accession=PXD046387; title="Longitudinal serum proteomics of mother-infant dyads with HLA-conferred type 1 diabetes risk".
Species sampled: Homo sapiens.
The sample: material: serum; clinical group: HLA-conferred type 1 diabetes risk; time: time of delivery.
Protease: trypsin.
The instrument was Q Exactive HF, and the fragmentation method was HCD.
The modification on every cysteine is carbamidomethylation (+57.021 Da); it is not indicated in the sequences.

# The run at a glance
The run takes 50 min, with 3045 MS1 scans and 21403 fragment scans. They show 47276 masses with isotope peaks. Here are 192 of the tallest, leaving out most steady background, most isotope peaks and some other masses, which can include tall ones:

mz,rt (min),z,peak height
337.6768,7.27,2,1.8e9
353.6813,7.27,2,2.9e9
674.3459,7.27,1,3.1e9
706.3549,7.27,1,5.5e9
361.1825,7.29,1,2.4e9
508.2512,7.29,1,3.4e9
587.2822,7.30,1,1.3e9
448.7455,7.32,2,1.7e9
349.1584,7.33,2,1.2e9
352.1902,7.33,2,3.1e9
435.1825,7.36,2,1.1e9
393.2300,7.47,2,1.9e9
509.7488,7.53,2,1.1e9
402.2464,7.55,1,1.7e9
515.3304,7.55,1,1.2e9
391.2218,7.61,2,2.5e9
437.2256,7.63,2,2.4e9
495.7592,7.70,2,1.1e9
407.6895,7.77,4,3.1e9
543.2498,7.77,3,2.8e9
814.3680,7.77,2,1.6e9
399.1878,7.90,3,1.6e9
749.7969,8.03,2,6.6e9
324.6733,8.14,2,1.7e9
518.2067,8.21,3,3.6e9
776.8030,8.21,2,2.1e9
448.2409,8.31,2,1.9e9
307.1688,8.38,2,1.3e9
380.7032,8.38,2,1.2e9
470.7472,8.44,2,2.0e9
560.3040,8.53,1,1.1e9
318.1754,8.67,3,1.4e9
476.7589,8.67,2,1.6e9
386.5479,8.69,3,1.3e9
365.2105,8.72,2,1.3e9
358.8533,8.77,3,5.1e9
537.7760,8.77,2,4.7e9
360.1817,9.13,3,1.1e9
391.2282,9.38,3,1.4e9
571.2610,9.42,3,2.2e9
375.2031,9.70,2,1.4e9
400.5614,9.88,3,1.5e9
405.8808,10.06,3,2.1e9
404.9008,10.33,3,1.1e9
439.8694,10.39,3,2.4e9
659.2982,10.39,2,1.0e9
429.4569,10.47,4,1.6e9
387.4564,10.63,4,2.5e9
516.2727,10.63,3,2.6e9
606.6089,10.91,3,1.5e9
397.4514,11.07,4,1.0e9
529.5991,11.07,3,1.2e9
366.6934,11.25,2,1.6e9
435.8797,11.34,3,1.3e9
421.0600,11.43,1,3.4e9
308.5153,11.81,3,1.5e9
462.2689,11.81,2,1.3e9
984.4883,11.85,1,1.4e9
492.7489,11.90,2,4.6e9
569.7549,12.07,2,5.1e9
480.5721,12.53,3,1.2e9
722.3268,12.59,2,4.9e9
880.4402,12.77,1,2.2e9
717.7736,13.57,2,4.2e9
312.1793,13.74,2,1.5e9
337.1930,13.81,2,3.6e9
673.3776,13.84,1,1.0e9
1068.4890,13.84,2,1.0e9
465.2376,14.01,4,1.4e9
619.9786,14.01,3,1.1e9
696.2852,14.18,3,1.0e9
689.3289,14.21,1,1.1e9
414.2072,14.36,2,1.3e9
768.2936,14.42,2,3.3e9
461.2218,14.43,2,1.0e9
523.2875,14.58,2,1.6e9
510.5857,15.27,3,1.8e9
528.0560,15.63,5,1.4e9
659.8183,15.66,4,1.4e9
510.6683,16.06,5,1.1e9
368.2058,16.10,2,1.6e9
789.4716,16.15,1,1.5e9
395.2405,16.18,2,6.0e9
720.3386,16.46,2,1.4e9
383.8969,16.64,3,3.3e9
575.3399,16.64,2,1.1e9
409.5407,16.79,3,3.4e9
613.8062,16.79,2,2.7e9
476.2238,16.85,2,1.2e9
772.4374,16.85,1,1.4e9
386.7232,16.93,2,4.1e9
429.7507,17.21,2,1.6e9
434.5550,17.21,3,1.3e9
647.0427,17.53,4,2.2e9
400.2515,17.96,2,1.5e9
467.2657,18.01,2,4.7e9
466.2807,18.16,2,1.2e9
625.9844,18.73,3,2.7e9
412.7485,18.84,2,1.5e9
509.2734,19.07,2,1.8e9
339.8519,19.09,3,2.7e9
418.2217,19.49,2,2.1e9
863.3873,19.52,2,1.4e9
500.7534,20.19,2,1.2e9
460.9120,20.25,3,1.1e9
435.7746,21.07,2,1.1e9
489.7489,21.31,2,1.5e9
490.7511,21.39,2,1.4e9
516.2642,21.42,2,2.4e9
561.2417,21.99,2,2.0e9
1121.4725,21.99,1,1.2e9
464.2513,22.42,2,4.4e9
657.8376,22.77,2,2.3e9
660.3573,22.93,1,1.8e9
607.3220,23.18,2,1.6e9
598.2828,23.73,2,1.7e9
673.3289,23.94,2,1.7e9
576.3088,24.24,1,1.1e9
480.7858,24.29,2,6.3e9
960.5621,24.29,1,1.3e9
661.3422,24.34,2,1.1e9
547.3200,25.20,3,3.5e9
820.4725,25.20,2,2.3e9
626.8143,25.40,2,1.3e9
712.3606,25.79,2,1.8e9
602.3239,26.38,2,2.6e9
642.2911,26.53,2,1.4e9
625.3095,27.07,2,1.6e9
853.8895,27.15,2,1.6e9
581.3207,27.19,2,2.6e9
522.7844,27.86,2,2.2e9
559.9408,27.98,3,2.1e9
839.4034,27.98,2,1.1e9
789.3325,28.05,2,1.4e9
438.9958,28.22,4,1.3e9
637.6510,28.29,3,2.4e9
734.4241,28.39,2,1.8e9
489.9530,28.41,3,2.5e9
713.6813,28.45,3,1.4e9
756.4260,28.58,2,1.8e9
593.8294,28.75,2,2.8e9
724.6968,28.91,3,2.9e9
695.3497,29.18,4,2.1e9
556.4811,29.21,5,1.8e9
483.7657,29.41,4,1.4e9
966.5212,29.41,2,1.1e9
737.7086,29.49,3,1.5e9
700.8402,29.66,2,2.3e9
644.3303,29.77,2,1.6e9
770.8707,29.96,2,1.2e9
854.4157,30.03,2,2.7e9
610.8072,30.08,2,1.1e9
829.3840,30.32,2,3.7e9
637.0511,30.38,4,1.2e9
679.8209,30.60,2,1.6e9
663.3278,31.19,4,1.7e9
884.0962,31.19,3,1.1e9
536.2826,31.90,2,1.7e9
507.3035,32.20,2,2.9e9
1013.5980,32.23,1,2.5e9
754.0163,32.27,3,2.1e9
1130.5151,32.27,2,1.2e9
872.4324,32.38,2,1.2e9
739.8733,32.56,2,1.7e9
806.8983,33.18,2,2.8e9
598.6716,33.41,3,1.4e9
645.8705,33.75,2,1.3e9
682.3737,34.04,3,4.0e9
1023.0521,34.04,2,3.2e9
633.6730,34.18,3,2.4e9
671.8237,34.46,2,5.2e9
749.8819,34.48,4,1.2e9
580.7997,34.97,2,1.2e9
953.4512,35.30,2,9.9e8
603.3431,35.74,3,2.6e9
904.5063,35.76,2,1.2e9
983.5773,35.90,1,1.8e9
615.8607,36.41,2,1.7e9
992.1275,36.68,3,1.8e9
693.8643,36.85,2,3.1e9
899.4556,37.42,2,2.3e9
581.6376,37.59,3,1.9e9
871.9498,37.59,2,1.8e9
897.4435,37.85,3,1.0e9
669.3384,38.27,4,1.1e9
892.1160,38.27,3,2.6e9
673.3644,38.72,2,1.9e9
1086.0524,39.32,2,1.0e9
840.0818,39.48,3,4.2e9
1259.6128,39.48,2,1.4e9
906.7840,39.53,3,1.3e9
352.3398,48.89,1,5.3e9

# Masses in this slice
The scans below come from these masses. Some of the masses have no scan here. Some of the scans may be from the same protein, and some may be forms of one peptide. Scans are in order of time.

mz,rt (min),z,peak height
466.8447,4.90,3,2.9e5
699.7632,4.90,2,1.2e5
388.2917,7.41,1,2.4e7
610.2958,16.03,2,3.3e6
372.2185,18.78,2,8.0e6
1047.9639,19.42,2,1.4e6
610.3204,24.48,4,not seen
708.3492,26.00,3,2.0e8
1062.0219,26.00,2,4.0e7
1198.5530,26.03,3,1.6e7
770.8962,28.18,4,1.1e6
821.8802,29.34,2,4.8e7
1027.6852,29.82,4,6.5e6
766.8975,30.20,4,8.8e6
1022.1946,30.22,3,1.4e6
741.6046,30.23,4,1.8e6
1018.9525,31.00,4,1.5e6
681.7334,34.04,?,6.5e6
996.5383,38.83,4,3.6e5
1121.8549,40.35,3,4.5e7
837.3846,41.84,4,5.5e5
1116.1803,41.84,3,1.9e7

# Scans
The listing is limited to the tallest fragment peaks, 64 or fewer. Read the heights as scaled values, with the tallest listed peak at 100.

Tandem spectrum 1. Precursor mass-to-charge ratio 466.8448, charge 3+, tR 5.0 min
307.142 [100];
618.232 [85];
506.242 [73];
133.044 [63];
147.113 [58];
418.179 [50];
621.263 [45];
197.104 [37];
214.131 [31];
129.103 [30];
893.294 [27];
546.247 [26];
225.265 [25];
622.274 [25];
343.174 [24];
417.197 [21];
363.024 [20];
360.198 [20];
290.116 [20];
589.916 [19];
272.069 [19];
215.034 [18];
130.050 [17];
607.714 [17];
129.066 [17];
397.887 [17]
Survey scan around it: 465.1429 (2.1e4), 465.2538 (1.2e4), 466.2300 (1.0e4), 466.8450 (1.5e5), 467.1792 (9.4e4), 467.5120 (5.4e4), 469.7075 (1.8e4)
Peptide candidates:
1. GRECDCDAQCK, high
Peaks accounted for: y1 147.113; y2 307.142; y4 506.242; y5 621.263; b2 214.131; b3 343.174; b5 618.232; b7 893.294; y1-H2O 129.103; y2-NH3 290.116; y3-NH3 418.179; b2-NH3 197.104; immonium C(cam) 133.044

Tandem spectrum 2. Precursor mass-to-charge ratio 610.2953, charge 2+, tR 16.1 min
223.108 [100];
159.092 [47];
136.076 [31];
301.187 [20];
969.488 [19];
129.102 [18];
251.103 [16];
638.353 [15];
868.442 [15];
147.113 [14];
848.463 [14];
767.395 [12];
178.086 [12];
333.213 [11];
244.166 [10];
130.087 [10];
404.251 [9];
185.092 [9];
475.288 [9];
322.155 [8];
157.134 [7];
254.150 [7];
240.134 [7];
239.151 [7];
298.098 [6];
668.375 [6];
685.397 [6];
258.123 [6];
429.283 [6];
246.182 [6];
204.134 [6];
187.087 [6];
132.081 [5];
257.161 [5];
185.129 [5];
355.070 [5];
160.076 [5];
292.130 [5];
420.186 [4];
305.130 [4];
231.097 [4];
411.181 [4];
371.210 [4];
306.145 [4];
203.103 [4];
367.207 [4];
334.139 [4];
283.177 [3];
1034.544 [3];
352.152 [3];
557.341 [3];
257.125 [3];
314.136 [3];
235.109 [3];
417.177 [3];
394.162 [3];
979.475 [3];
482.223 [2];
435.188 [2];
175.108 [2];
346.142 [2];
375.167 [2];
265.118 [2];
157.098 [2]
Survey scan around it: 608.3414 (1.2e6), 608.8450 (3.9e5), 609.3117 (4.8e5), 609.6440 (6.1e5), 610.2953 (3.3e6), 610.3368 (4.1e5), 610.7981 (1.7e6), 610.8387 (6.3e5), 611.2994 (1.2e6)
Peptide candidates:
1. SYTTEYAASVK, high
Peaks accounted for: y1 147.113; y2 246.182; y3 333.213; y4 404.251; y5 475.288; y6 638.353; y7 767.395; y8 868.442; y9 969.488; b2 251.103; b3 352.152; y1-H2O 129.102; y1-NH3 130.087; b3-H2O 334.139; b4-H2O 435.188; a2 223.108; int. TT-CO 175.108; int. TT-H2O 185.092; int. TT 203.103; int. TE 231.097; int. YA 235.109; int. YT 265.118; int. YAA 306.145; int. TEY 394.162; immonium Y 136.076

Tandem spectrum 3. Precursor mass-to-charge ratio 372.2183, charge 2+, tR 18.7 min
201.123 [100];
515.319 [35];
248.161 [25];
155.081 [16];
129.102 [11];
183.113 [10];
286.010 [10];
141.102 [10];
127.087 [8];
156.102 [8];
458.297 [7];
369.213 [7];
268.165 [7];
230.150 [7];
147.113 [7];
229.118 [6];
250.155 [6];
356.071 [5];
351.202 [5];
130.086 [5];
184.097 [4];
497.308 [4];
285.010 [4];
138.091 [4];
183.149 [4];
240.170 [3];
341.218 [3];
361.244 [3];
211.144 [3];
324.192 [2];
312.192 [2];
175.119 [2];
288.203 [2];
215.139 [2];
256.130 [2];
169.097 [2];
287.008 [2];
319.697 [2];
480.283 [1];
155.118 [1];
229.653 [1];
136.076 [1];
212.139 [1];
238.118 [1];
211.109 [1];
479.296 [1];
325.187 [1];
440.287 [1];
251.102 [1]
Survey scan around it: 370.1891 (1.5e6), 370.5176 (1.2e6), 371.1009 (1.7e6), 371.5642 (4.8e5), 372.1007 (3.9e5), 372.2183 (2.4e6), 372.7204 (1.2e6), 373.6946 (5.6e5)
Peptide candidates:
1. DLGPLTK, high
Peaks accounted for: y1 147.113; y2 248.161; y3 361.244; y4 458.297; y4^2 229.653; y5 515.319; b2 229.118; y1-H2O 129.102; y1-NH3 130.086; y2-H2O 230.150; y4-H2O 440.287; y5-H2O 497.308; b2-H2O 211.109; a2 201.123; int. GP-CO 127.087; int. GP 155.081; int. PL-CO 183.149; int. PL 211.144; int. LT 215.139; int. LGP 268.165; int. PLT 312.192; int. GPLT 369.213

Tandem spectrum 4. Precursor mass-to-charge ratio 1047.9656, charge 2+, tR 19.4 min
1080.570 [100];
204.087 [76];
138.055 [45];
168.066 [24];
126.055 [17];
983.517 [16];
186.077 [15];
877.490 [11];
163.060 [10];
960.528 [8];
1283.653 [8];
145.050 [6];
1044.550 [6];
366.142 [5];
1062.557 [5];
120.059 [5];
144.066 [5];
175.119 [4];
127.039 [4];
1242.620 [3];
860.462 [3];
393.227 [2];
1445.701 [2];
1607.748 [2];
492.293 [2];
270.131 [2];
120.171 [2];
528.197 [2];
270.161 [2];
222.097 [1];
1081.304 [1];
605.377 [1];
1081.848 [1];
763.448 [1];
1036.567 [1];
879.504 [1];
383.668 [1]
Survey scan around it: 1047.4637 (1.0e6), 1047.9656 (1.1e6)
Peptide candidates:
1. N(HexNAc2Hex5)GTLVAFR as its M+1 isotope, fairly high
Peaks accounted for: y1 175.119; y3 393.227; y4 492.293; y5 605.377; y7 763.448; HexNAc fragment oxonium 138.055; HexNAc fragment oxonium 144.066; HexNAc-2H2O oxonium 168.066; HexNAc-H2O oxonium 186.077; HexNAc oxonium 204.087; HexHexNAc oxonium 366.142; Hex2HexNAc oxonium 528.197; Y0 877.490; Y1 1080.570; Y2 1283.653; Y3 1445.701; Y4 1607.748

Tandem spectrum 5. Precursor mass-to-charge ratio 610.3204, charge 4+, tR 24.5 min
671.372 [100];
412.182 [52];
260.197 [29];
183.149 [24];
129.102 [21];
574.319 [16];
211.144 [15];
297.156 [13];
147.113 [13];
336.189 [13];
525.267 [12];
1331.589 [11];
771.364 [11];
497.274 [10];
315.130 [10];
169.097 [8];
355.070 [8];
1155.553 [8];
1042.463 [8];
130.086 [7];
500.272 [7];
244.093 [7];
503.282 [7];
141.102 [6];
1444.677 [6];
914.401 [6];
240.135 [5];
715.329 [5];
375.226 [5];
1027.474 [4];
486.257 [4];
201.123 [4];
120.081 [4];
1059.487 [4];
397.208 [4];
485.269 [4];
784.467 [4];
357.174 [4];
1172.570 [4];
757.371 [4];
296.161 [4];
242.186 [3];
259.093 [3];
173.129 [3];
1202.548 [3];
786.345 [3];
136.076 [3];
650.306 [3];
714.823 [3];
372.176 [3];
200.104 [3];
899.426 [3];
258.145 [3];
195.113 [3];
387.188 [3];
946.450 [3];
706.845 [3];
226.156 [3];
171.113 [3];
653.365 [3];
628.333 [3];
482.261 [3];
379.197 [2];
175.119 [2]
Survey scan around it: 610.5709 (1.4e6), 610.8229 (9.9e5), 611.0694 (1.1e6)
Peptide candidates:
1. LPPTTTCQQQKEELLPAQDIK, high
Peaks accounted for: y1 147.113; y2 260.197; y3 375.226; y4 503.282; y5 574.319; y6 671.372; y6^2 336.189; b2 211.144; b7 771.364; b8 899.426; b10 1155.553; b12^2 706.845; y1-H2O 129.102; y1-NH3 130.086; y2-H2O 242.186; y4-H2O 485.269; y4-NH3 486.257; y6-H2O 653.365; a2 183.149; int. PA-CO 141.102; int. PA 169.097; int. PP 195.113; int. AQ 200.104; int. KE-H2O 240.135; int. QD 244.093; int. KE 258.145; int. EE 259.093; int. PPT 296.161; int. PAQ 297.156; int. AQD 315.130; int. QDI 357.174; int. EEL 372.176; int. KEE 387.188; int. PPTT 397.208; int. PAQD 412.182; int. KEEL 500.272; int. PAQDI 525.267

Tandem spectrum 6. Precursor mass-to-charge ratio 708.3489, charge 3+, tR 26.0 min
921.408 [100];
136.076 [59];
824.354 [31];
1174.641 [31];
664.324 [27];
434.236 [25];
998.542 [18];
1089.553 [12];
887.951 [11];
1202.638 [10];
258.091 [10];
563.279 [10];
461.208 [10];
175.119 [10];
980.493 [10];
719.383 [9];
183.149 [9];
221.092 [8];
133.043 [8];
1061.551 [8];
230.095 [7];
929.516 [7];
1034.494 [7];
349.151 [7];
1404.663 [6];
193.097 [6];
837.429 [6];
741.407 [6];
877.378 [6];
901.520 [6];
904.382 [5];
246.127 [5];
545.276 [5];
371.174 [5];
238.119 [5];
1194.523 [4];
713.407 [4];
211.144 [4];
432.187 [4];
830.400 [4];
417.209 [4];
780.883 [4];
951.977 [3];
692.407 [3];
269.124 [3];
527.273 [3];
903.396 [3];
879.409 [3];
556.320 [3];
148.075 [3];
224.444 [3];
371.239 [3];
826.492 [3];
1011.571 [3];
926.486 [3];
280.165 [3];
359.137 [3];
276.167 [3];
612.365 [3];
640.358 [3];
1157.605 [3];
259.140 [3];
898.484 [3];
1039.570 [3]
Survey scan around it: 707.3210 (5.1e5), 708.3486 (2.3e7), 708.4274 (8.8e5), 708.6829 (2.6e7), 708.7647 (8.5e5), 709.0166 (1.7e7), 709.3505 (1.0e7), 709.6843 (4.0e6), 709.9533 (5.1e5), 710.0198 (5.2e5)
Peptide candidates:
1. YGQTIRPICLPCTEGTTR, high
Peaks accounted for: y1 175.119; y2 276.167; y4 434.236; y6 664.324; y7 824.354; y8 921.408; y8^2 461.208; y9 1034.494; y10 1194.523; y12 1404.663; y14^2 837.429; y15^2 887.951; y16^2 951.977; y17^2 980.493; b2 221.092; b3 349.151; b5 563.279; b6 719.383; b8 929.516; b9 1089.553; b9^2 545.276; b10 1202.638; b13^2 780.883; y2-NH3 259.140; y4-NH3 417.209; y8-H2O 903.396; y8-NH3 904.382; b4-H2O 432.187; a2 193.097; a8 901.520; a9 1061.551; a10 1174.641; int. PI-CO 183.149; int. PI 211.144; int. PC-CO 230.095; int. PC 258.091; int. PCT 359.137; int. PIC 371.174; int. TIR 371.239; int. RPIC 527.273; immonium C(cam) 133.043; immonium Y 136.076

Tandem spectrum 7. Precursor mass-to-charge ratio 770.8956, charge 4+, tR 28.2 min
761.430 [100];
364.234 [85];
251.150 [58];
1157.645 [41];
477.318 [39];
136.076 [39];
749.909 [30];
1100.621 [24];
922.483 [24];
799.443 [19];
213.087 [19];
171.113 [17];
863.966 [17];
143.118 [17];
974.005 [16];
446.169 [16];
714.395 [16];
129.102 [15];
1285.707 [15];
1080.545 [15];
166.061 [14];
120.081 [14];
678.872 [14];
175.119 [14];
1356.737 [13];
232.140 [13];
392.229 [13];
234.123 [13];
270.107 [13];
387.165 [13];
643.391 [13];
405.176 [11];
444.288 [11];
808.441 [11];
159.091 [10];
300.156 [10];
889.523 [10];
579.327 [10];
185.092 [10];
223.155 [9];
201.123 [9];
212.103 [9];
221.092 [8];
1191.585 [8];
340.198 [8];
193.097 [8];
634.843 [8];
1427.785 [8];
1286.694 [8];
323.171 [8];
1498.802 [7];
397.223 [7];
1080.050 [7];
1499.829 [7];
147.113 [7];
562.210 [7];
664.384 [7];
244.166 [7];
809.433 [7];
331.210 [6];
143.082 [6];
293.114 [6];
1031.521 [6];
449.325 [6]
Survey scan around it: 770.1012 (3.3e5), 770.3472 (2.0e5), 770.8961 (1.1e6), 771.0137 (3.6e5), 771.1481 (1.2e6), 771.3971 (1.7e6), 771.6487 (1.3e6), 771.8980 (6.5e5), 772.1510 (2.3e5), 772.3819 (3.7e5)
Peptide candidates:
1. IHILPSM(ox)NPDGYEVAAAQGPNKPGYLVGR, high
Peaks accounted for: y1 175.119; y2 232.140; y3 331.210; y4 444.288; y6 664.384; y7 761.430; y8 889.523; y10 1100.621; y11 1157.645; y11^2 579.327; y12 1285.707; y13 1356.737; y13^2 678.872; y14 1427.785; y14^2 714.395; y15 1498.802; y15^2 749.909; y16^2 799.443; y17^2 863.966; y19^2 974.005; y20^2 1031.521; y21^2 1080.050; b2 251.150; b3 364.234; b4 477.318; b7 808.441; b8 922.483; b11 1191.585; y12-NH3^2 634.843; b6-H2O 643.391; a2 223.155; a4 449.325; int. AA 143.082; int. VA-CO 143.118; int. VA 171.113; int. PS 185.092; int. GY-CO 193.097; int. NP 212.103; int. PD 213.087; int. GY 221.092; int. PDG 270.107; int. YE 293.114; int. EVA 300.156; int. PNK 340.198; int. PSM(ox)N 446.169; immonium Y 136.076; y21^2 isotope 1080.545

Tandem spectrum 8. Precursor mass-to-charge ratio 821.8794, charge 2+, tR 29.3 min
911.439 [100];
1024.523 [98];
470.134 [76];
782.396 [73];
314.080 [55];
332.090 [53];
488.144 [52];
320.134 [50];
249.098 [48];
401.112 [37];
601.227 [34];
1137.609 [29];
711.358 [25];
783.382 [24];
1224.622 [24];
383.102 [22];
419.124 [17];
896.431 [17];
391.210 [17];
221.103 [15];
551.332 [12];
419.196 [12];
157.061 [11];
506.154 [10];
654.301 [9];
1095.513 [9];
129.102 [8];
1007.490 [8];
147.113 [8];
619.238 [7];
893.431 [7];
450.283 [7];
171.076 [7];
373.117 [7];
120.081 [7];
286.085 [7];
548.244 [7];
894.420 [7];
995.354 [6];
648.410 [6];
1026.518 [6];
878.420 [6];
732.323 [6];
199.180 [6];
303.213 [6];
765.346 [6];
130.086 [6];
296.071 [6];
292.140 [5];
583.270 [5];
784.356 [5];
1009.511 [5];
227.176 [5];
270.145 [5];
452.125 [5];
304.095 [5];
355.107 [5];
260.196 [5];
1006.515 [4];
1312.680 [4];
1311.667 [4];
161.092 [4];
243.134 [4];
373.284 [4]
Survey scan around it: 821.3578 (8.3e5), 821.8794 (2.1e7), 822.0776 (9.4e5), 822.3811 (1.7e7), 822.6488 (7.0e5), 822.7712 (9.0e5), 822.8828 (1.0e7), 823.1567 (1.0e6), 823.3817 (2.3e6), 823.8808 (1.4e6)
Peptide candidates:
1. (pyro)-EHAVEGDCDFQLLK, medium
Peaks accounted for: y1 147.113; y2 260.196; y3 373.284; y5 648.410; y9 1095.513; b2 249.098; b3 320.134; b4 419.196; b5 548.244; b9 995.354; y1-H2O 129.102; y1-NH3 130.086; a2 221.103; a3 292.140; a4 391.210; immonium F 120.081

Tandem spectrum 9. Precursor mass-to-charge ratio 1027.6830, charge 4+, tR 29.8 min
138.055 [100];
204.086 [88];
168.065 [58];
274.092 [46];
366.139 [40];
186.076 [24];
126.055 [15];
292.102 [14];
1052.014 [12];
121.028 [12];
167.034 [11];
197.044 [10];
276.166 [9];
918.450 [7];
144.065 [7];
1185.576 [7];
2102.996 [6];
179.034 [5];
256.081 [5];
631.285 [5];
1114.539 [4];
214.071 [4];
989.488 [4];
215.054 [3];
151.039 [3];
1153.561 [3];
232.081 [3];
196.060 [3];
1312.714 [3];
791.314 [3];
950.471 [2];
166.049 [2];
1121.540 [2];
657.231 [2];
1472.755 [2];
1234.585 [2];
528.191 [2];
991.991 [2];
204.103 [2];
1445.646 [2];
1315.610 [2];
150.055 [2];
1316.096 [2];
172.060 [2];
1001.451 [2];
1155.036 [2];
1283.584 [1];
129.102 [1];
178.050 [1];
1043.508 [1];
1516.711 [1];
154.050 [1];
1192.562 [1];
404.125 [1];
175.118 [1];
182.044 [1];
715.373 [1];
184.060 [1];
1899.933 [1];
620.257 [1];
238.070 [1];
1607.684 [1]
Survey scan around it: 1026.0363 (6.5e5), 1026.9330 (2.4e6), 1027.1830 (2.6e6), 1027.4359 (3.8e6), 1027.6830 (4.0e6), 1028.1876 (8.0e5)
Peptide candidates:
1. KVCQDCPLLAPLNDTR carrying about 2206 Da of N-glycan of unsettled composition, taking the precursor as the M+2 isotope peak, fairly high
Peaks accounted for: y1 175.118; y2 276.166; y6 715.373; b5 631.285; b6 791.314; b8 1001.451; b9 1114.539; b10 1185.576; HexNAc fragment oxonium 138.055; HexNAc fragment oxonium 144.065; HexNAc-2H2O oxonium 168.065; HexNAc-H2O oxonium 186.076; HexNAc oxonium 204.086; NeuAc-H2O oxonium 274.092; NeuAc oxonium 292.102; HexHexNAc oxonium 366.139; Hex2HexNAc oxonium 528.191; HexHexNAcNeuAc oxonium 657.231; Y0^2 950.471; Y1^2 1052.014; Y2^2 1153.561; Y3^2 1234.585; Y4^2 1315.610; Y0 1899.933; Y1 2102.996; int. CQD 404.125

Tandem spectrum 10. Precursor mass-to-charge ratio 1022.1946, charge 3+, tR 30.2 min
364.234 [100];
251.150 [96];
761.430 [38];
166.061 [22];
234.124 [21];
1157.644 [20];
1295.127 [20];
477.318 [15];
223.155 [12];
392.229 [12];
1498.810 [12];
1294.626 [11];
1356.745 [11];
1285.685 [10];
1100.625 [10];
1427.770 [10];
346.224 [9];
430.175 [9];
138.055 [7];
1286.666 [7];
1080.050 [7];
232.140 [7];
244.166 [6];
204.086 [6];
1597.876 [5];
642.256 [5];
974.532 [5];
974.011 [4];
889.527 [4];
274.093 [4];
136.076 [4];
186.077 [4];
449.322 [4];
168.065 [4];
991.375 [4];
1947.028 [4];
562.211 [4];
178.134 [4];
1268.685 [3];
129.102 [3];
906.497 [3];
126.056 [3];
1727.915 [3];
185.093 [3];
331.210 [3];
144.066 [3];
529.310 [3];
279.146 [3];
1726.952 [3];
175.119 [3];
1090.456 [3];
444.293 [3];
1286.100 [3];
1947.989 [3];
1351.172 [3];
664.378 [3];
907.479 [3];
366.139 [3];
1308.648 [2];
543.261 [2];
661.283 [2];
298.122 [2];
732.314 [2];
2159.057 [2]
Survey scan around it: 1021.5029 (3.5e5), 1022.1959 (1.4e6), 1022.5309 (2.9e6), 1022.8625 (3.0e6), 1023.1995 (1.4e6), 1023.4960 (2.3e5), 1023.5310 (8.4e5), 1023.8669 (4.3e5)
Compared with scan 7, this peptide measures about 15.99 Da lighter. The peaks in common include that scan's y8, y10, y11, y13, y14, y15, y19^2 and y21^2. Shifted by that mass: that scan's b8 to 906.497.
Peptide candidates:
1. IHILPSMNPDGYEVAAAQGPNKPGYLVGR, high
Peaks accounted for: y1 175.119; y2 232.140; y3 331.210; y4 444.293; y6 664.378; y7 761.430; y8 889.527; y10 1100.625; y11 1157.644; y13 1356.745; y14 1427.770; y15 1498.810; y16 1597.876; y19 1947.028; y19^2 974.011; y21^2 1080.050; y25^2 1294.626; y26^2 1351.172; b2 251.150; b3 364.234; b4 477.318; b8 906.497; y12-NH3 1268.685; b3-H2O 346.224; a2 223.155; a4 449.322; int. PS 185.093; int. PSMN 430.175; int. PDGYE 562.211; int. PSMNPD 642.256; int. PDGYEV 661.283; immonium Y 136.076; y25^2 isotope 1295.127

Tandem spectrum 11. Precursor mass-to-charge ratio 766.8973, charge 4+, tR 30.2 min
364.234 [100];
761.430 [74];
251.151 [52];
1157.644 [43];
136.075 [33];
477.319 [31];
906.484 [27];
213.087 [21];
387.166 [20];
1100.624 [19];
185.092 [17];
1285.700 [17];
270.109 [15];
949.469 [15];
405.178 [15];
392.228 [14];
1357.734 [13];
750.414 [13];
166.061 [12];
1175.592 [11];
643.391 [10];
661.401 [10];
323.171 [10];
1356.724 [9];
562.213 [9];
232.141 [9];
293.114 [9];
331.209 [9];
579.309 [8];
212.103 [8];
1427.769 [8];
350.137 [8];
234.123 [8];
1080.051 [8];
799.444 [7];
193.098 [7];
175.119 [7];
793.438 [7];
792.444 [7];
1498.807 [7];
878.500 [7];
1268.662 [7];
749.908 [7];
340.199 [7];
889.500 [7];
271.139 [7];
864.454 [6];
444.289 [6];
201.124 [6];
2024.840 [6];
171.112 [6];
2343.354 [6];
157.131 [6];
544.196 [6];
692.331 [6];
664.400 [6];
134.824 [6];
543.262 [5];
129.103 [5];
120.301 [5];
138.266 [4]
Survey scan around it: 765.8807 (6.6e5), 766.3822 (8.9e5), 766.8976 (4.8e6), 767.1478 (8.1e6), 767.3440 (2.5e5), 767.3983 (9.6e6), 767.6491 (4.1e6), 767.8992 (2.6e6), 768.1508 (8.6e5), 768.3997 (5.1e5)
Same neutral mass as scan 10, in a different charge state and at about the same time. Shared peaks include that scan's y4, y7, y10, y11, y13, y14, y15 and y21^2.
Peptide candidates:
1. IHILPSMNPDGYEVAAAQGPNKPGYLVGR, high
Peaks accounted for: y1 175.119; y2 232.141; y3 331.209; y4 444.289; y7 761.430; y10 1100.624; y11 1157.644; y12 1285.700; y13 1356.724; y14 1427.769; y15 1498.807; y15^2 749.908; y16^2 799.444; y21^2 1080.051; b2 251.151; b3 364.234; b4 477.319; b6 661.401; b7 792.444; b8 906.484; b11 1175.592; y12-NH3 1268.662; b6-H2O 643.391; int. VA 171.112; int. PS 185.092; int. NP 212.103; int. PD 213.087; int. PDG 270.109; int. AAQ 271.139; int. YE 293.114; int. PNK 340.199; int. GYE 350.137; int. PDGYE 562.213; immonium Y 136.075; y13 isotope 1357.734

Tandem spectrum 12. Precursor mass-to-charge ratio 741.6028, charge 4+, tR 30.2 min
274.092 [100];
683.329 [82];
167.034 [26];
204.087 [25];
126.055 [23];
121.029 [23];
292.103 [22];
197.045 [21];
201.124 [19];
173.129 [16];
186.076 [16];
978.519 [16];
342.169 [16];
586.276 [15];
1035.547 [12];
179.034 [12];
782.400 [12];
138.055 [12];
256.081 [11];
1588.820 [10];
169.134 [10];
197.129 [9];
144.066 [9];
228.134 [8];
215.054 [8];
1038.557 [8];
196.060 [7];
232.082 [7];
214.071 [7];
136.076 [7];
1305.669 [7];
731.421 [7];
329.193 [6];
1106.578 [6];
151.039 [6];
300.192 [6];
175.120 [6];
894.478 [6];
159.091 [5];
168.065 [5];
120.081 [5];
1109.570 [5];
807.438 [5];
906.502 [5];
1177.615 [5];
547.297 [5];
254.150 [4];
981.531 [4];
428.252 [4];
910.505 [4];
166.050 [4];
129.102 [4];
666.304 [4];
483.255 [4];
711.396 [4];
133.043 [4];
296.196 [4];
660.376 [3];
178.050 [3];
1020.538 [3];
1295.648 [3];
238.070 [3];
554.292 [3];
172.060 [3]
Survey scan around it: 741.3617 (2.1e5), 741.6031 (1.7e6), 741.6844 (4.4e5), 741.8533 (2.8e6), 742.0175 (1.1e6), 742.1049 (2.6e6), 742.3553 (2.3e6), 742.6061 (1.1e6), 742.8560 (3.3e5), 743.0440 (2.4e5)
Peptide candidates: no reliable match

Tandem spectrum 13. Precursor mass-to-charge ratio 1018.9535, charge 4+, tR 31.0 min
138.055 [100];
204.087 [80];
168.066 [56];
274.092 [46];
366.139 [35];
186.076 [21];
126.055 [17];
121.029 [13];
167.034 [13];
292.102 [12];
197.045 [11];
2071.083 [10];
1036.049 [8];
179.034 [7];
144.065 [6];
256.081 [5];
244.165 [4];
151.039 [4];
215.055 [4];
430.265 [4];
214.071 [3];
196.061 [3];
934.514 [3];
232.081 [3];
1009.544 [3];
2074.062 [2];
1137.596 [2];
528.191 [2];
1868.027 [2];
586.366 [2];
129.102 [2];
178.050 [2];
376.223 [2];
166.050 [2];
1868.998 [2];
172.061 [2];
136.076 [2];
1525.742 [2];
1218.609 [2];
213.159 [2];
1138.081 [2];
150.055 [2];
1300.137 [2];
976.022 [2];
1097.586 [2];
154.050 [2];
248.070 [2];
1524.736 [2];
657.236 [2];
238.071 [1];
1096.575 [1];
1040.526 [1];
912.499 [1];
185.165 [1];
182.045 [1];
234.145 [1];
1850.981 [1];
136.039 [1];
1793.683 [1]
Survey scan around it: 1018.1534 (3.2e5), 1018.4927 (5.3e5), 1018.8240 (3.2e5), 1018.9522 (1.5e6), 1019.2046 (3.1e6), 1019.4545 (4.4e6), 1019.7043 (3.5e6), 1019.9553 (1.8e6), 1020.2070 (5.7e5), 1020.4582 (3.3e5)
Peptide candidates:
1. VLYLAAYN(HexNAc4Hex5NeuAc2)CTLRPVSK, fairly high
Peaks accounted for: y2 234.145; y4 430.265; y5 586.366; b2 213.159; b3 376.223; y1-H2O 129.102; a2 185.165; HexNAc fragment oxonium 138.055; HexNAc fragment oxonium 144.065; HexNAc-2H2O oxonium 168.066; HexNAc-H2O oxonium 186.076; HexNAc oxonium 204.087; NeuAc-H2O oxonium 274.092; NeuAc oxonium 292.102; HexHexNAc oxonium 366.139; Hex2HexNAc oxonium 528.191; HexHexNAcNeuAc oxonium 657.236; Y0^2 934.514; Y1^2 1036.049; Y2^2 1137.596; Y3^2 1218.609; Y1 2071.083; immonium Y 136.076

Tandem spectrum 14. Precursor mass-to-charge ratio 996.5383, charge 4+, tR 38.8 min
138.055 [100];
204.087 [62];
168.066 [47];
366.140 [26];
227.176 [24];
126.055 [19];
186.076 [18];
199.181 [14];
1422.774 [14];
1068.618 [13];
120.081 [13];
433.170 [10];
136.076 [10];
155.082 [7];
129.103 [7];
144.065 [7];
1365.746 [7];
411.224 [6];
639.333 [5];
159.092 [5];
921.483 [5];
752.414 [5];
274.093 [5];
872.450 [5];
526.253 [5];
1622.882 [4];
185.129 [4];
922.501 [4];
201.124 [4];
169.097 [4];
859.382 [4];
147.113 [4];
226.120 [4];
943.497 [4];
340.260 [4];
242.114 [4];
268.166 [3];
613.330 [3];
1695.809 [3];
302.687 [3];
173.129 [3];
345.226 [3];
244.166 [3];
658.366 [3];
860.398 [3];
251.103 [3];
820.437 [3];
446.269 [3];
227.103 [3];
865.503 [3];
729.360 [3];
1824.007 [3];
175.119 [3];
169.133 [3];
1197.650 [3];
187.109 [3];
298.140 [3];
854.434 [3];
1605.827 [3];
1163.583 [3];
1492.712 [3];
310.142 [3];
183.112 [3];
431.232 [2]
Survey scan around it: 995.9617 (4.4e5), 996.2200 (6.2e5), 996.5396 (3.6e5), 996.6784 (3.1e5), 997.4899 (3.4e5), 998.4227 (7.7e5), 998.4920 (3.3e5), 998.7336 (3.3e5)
Peptide candidates:
1. LLLPGIYTVSATAPGYDPETVTVTVGPAEPTLVNFHLK as its M+2 isotope, low
Peaks accounted for: y1 147.113; y5 658.366; y9 1068.618; y10 1197.650; y12 1365.746; y13 1422.774; y15 1622.882; b2 227.176; b3 340.260; y1-H2O 129.103; y14-H2O^2 752.414; a2 199.181; int. APG 226.120; int. LPG 268.166; int. PAE 298.140; int. PGYD 433.170; immonium F 120.081; immonium Y 136.076

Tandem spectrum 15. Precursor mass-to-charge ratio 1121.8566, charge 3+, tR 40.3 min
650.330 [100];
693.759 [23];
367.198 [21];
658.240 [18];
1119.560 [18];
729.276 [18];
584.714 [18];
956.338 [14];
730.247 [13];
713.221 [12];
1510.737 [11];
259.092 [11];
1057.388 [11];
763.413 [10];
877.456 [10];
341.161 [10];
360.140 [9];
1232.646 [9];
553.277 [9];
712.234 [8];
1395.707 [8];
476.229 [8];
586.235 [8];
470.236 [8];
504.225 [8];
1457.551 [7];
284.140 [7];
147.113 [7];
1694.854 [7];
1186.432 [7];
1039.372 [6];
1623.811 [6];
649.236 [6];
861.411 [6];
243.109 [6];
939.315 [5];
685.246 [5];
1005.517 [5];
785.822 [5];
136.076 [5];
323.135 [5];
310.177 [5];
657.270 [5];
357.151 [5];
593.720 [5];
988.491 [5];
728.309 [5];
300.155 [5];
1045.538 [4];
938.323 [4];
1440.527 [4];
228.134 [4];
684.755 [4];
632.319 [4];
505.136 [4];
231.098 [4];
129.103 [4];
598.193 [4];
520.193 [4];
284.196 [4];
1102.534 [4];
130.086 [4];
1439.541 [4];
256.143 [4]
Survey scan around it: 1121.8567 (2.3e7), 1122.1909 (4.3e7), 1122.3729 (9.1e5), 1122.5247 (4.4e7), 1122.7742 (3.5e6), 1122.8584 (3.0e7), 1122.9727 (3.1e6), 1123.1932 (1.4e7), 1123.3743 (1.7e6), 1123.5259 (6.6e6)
Peptide candidates:
1. QPNCDDPETEEAALVAIDYINQNLPWGYK, high
Peaks accounted for: y1 147.113; y2 310.177; y3 367.198; y4 553.277; y5 650.330; y6 763.413; y7 877.456; y8 1005.517; y9 1119.560; y10 1232.646; y11 1395.707; y12 1510.737; y13 1623.811; y14 1694.854; b6 730.247; b8 956.338; b9 1057.388; b10 1186.432; b13 1457.551; y1-H2O 129.103; y1-NH3 130.086; y8-NH3 988.491; y9-NH3 1102.534; b3-NH3 323.135; b5-NH3 598.193; b6-H2O 712.234; b6-NH3 713.221; b8-H2O 938.323; b8-NH3 939.315; b9-H2O 1039.372; b13-H2O 1439.541; b13-NH3 1440.527; int. IN 228.134; int. ET 231.098; int. NQ 243.109; int. PW-CO 256.143; int. EE 259.092; int. PW 284.140; int. ALV 284.196; int. AID 300.155; int. PWG 341.161; int. NQN 357.151; int. ETE 360.140; int. INQN 470.236; int. PWGY 504.225; int. NCDD 505.136; int. PETEE 586.235; int. PETEEA 657.270; immonium Y 136.076

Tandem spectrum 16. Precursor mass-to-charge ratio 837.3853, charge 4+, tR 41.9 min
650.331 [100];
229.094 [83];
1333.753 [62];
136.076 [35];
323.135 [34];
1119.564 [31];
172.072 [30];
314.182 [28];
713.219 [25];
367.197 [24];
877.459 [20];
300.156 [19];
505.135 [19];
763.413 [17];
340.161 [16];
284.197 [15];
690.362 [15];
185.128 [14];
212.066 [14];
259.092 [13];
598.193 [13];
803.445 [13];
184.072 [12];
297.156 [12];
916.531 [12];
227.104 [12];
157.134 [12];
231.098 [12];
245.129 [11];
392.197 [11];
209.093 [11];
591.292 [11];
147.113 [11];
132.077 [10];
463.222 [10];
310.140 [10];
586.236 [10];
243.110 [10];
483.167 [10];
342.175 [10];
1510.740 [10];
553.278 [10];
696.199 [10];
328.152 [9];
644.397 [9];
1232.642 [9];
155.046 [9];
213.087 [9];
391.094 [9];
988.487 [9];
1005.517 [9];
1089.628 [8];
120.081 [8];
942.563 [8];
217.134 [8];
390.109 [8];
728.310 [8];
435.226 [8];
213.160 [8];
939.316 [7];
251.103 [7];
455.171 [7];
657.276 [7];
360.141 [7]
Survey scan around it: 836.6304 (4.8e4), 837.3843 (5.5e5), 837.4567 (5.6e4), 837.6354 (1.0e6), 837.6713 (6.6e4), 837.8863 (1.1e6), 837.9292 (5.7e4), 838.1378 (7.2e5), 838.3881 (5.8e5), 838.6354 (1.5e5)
Compared with scan 15, the neutral mass is about 17.04 Da lighter. Recurring here: that scan's y4, y5, y6, y7, y8, y9, y10 and y12. Moved by the same mass: that scan's b6 to 713.219, b8 to 939.316.
Peptide candidates:
1. (pyro)-QPNCDDPETEEAALVAIDYINQNLPWGYK, high
Peaks accounted for: y1 147.113; y3 367.197; y4 553.278; y5 650.331; y6 763.413; y7 877.459; y8 1005.517; y9 1119.564; y10 1232.642; y12 1510.740; b2 209.093; b3 323.135; b4 483.167; b5 598.193; b6 713.219; b8 939.316; y8-NH3 988.487; b6-NH3 696.199; a4 455.171; int. ALV 284.197; int. AID 300.156; int. PET-H2O 310.140; int. PET 328.152; int. ETE 360.141; int. NCD 390.109; int. CDD 391.094; int. AIDY 463.222; int. NCDD 505.135; int. PETEE 586.236; int. PETEEA 657.276; immonium Y 136.076

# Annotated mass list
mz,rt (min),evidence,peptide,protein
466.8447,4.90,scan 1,GRECDCDAQCK,PRG4
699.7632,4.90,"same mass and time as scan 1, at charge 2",GRECDCDAQCK,PRG4
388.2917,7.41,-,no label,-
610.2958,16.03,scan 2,SYTTEYAASVK,IGHV3-72
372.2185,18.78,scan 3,DLGPLTK,APOC4
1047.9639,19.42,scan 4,N(HexNAc2Hex5)GTLVAFR as its M+1 isotope,PRG4
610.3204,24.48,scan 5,LPPTTTCQQQKEELLPAQDIK,CFB
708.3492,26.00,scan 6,YGQTIRPICLPCTEGTTR,CFB
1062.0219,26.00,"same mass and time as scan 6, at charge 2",YGQTIRPICLPCTEGTTR,CFB
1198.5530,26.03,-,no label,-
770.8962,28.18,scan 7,IHILPSM(ox)NPDGYEVAAAQGPNKPGYLVGR,CPN1
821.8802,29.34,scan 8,(pyro)-EHAVEGDCDFQLLK (uncertain),"AHSG, if the peptide is right"
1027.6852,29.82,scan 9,"KVCQDCPLLAPLNDTR, glycosylated (about 2206 Da of glycan, composition uncertain), taking the precursor as the M+2 isotope peak",AHSG
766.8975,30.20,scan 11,IHILPSMNPDGYEVAAAQGPNKPGYLVGR,CPN1
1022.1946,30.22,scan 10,IHILPSMNPDGYEVAAAQGPNKPGYLVGR,CPN1
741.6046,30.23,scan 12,no label,-
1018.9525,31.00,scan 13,VLYLAAYN(HexNAc4Hex5NeuAc2)CTLRPVSK,FETUB
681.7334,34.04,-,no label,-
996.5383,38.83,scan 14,LLLPGIYTVSATAPGYDPETVTVTVGPAEPTLVNFHLK as its M+2 isotope (uncertain),"CPN1, if the peptide is right"
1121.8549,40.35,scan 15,QPNCDDPETEEAALVAIDYINQNLPWGYK,AHSG
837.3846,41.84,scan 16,(pyro)-QPNCDDPETEEAALVAIDYINQNLPWGYK,AHSG
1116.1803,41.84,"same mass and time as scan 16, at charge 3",(pyro)-QPNCDDPETEEAALVAIDYINQNLPWGYK,AHSG

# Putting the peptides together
- Scans 1 and 4: 2 peptides of Proteoglycan 4 (PRG4, Q92954). These scans cover residues 81-91 and 1159-1166 of its 1404 residues.
- Scans 5 and 6: 2 peptides of Complement factor B (CFB, P00751). These scans cover residues 588-605 and 609-629 of its 764 residues.
- Scans 9, 15 and 16: 2 peptides of Alpha-2-HS-glycoprotein (AHSG, P02765). These scans cover residues 29-57 and 144-159 of its 367 residues. Scan 8 may belong here too.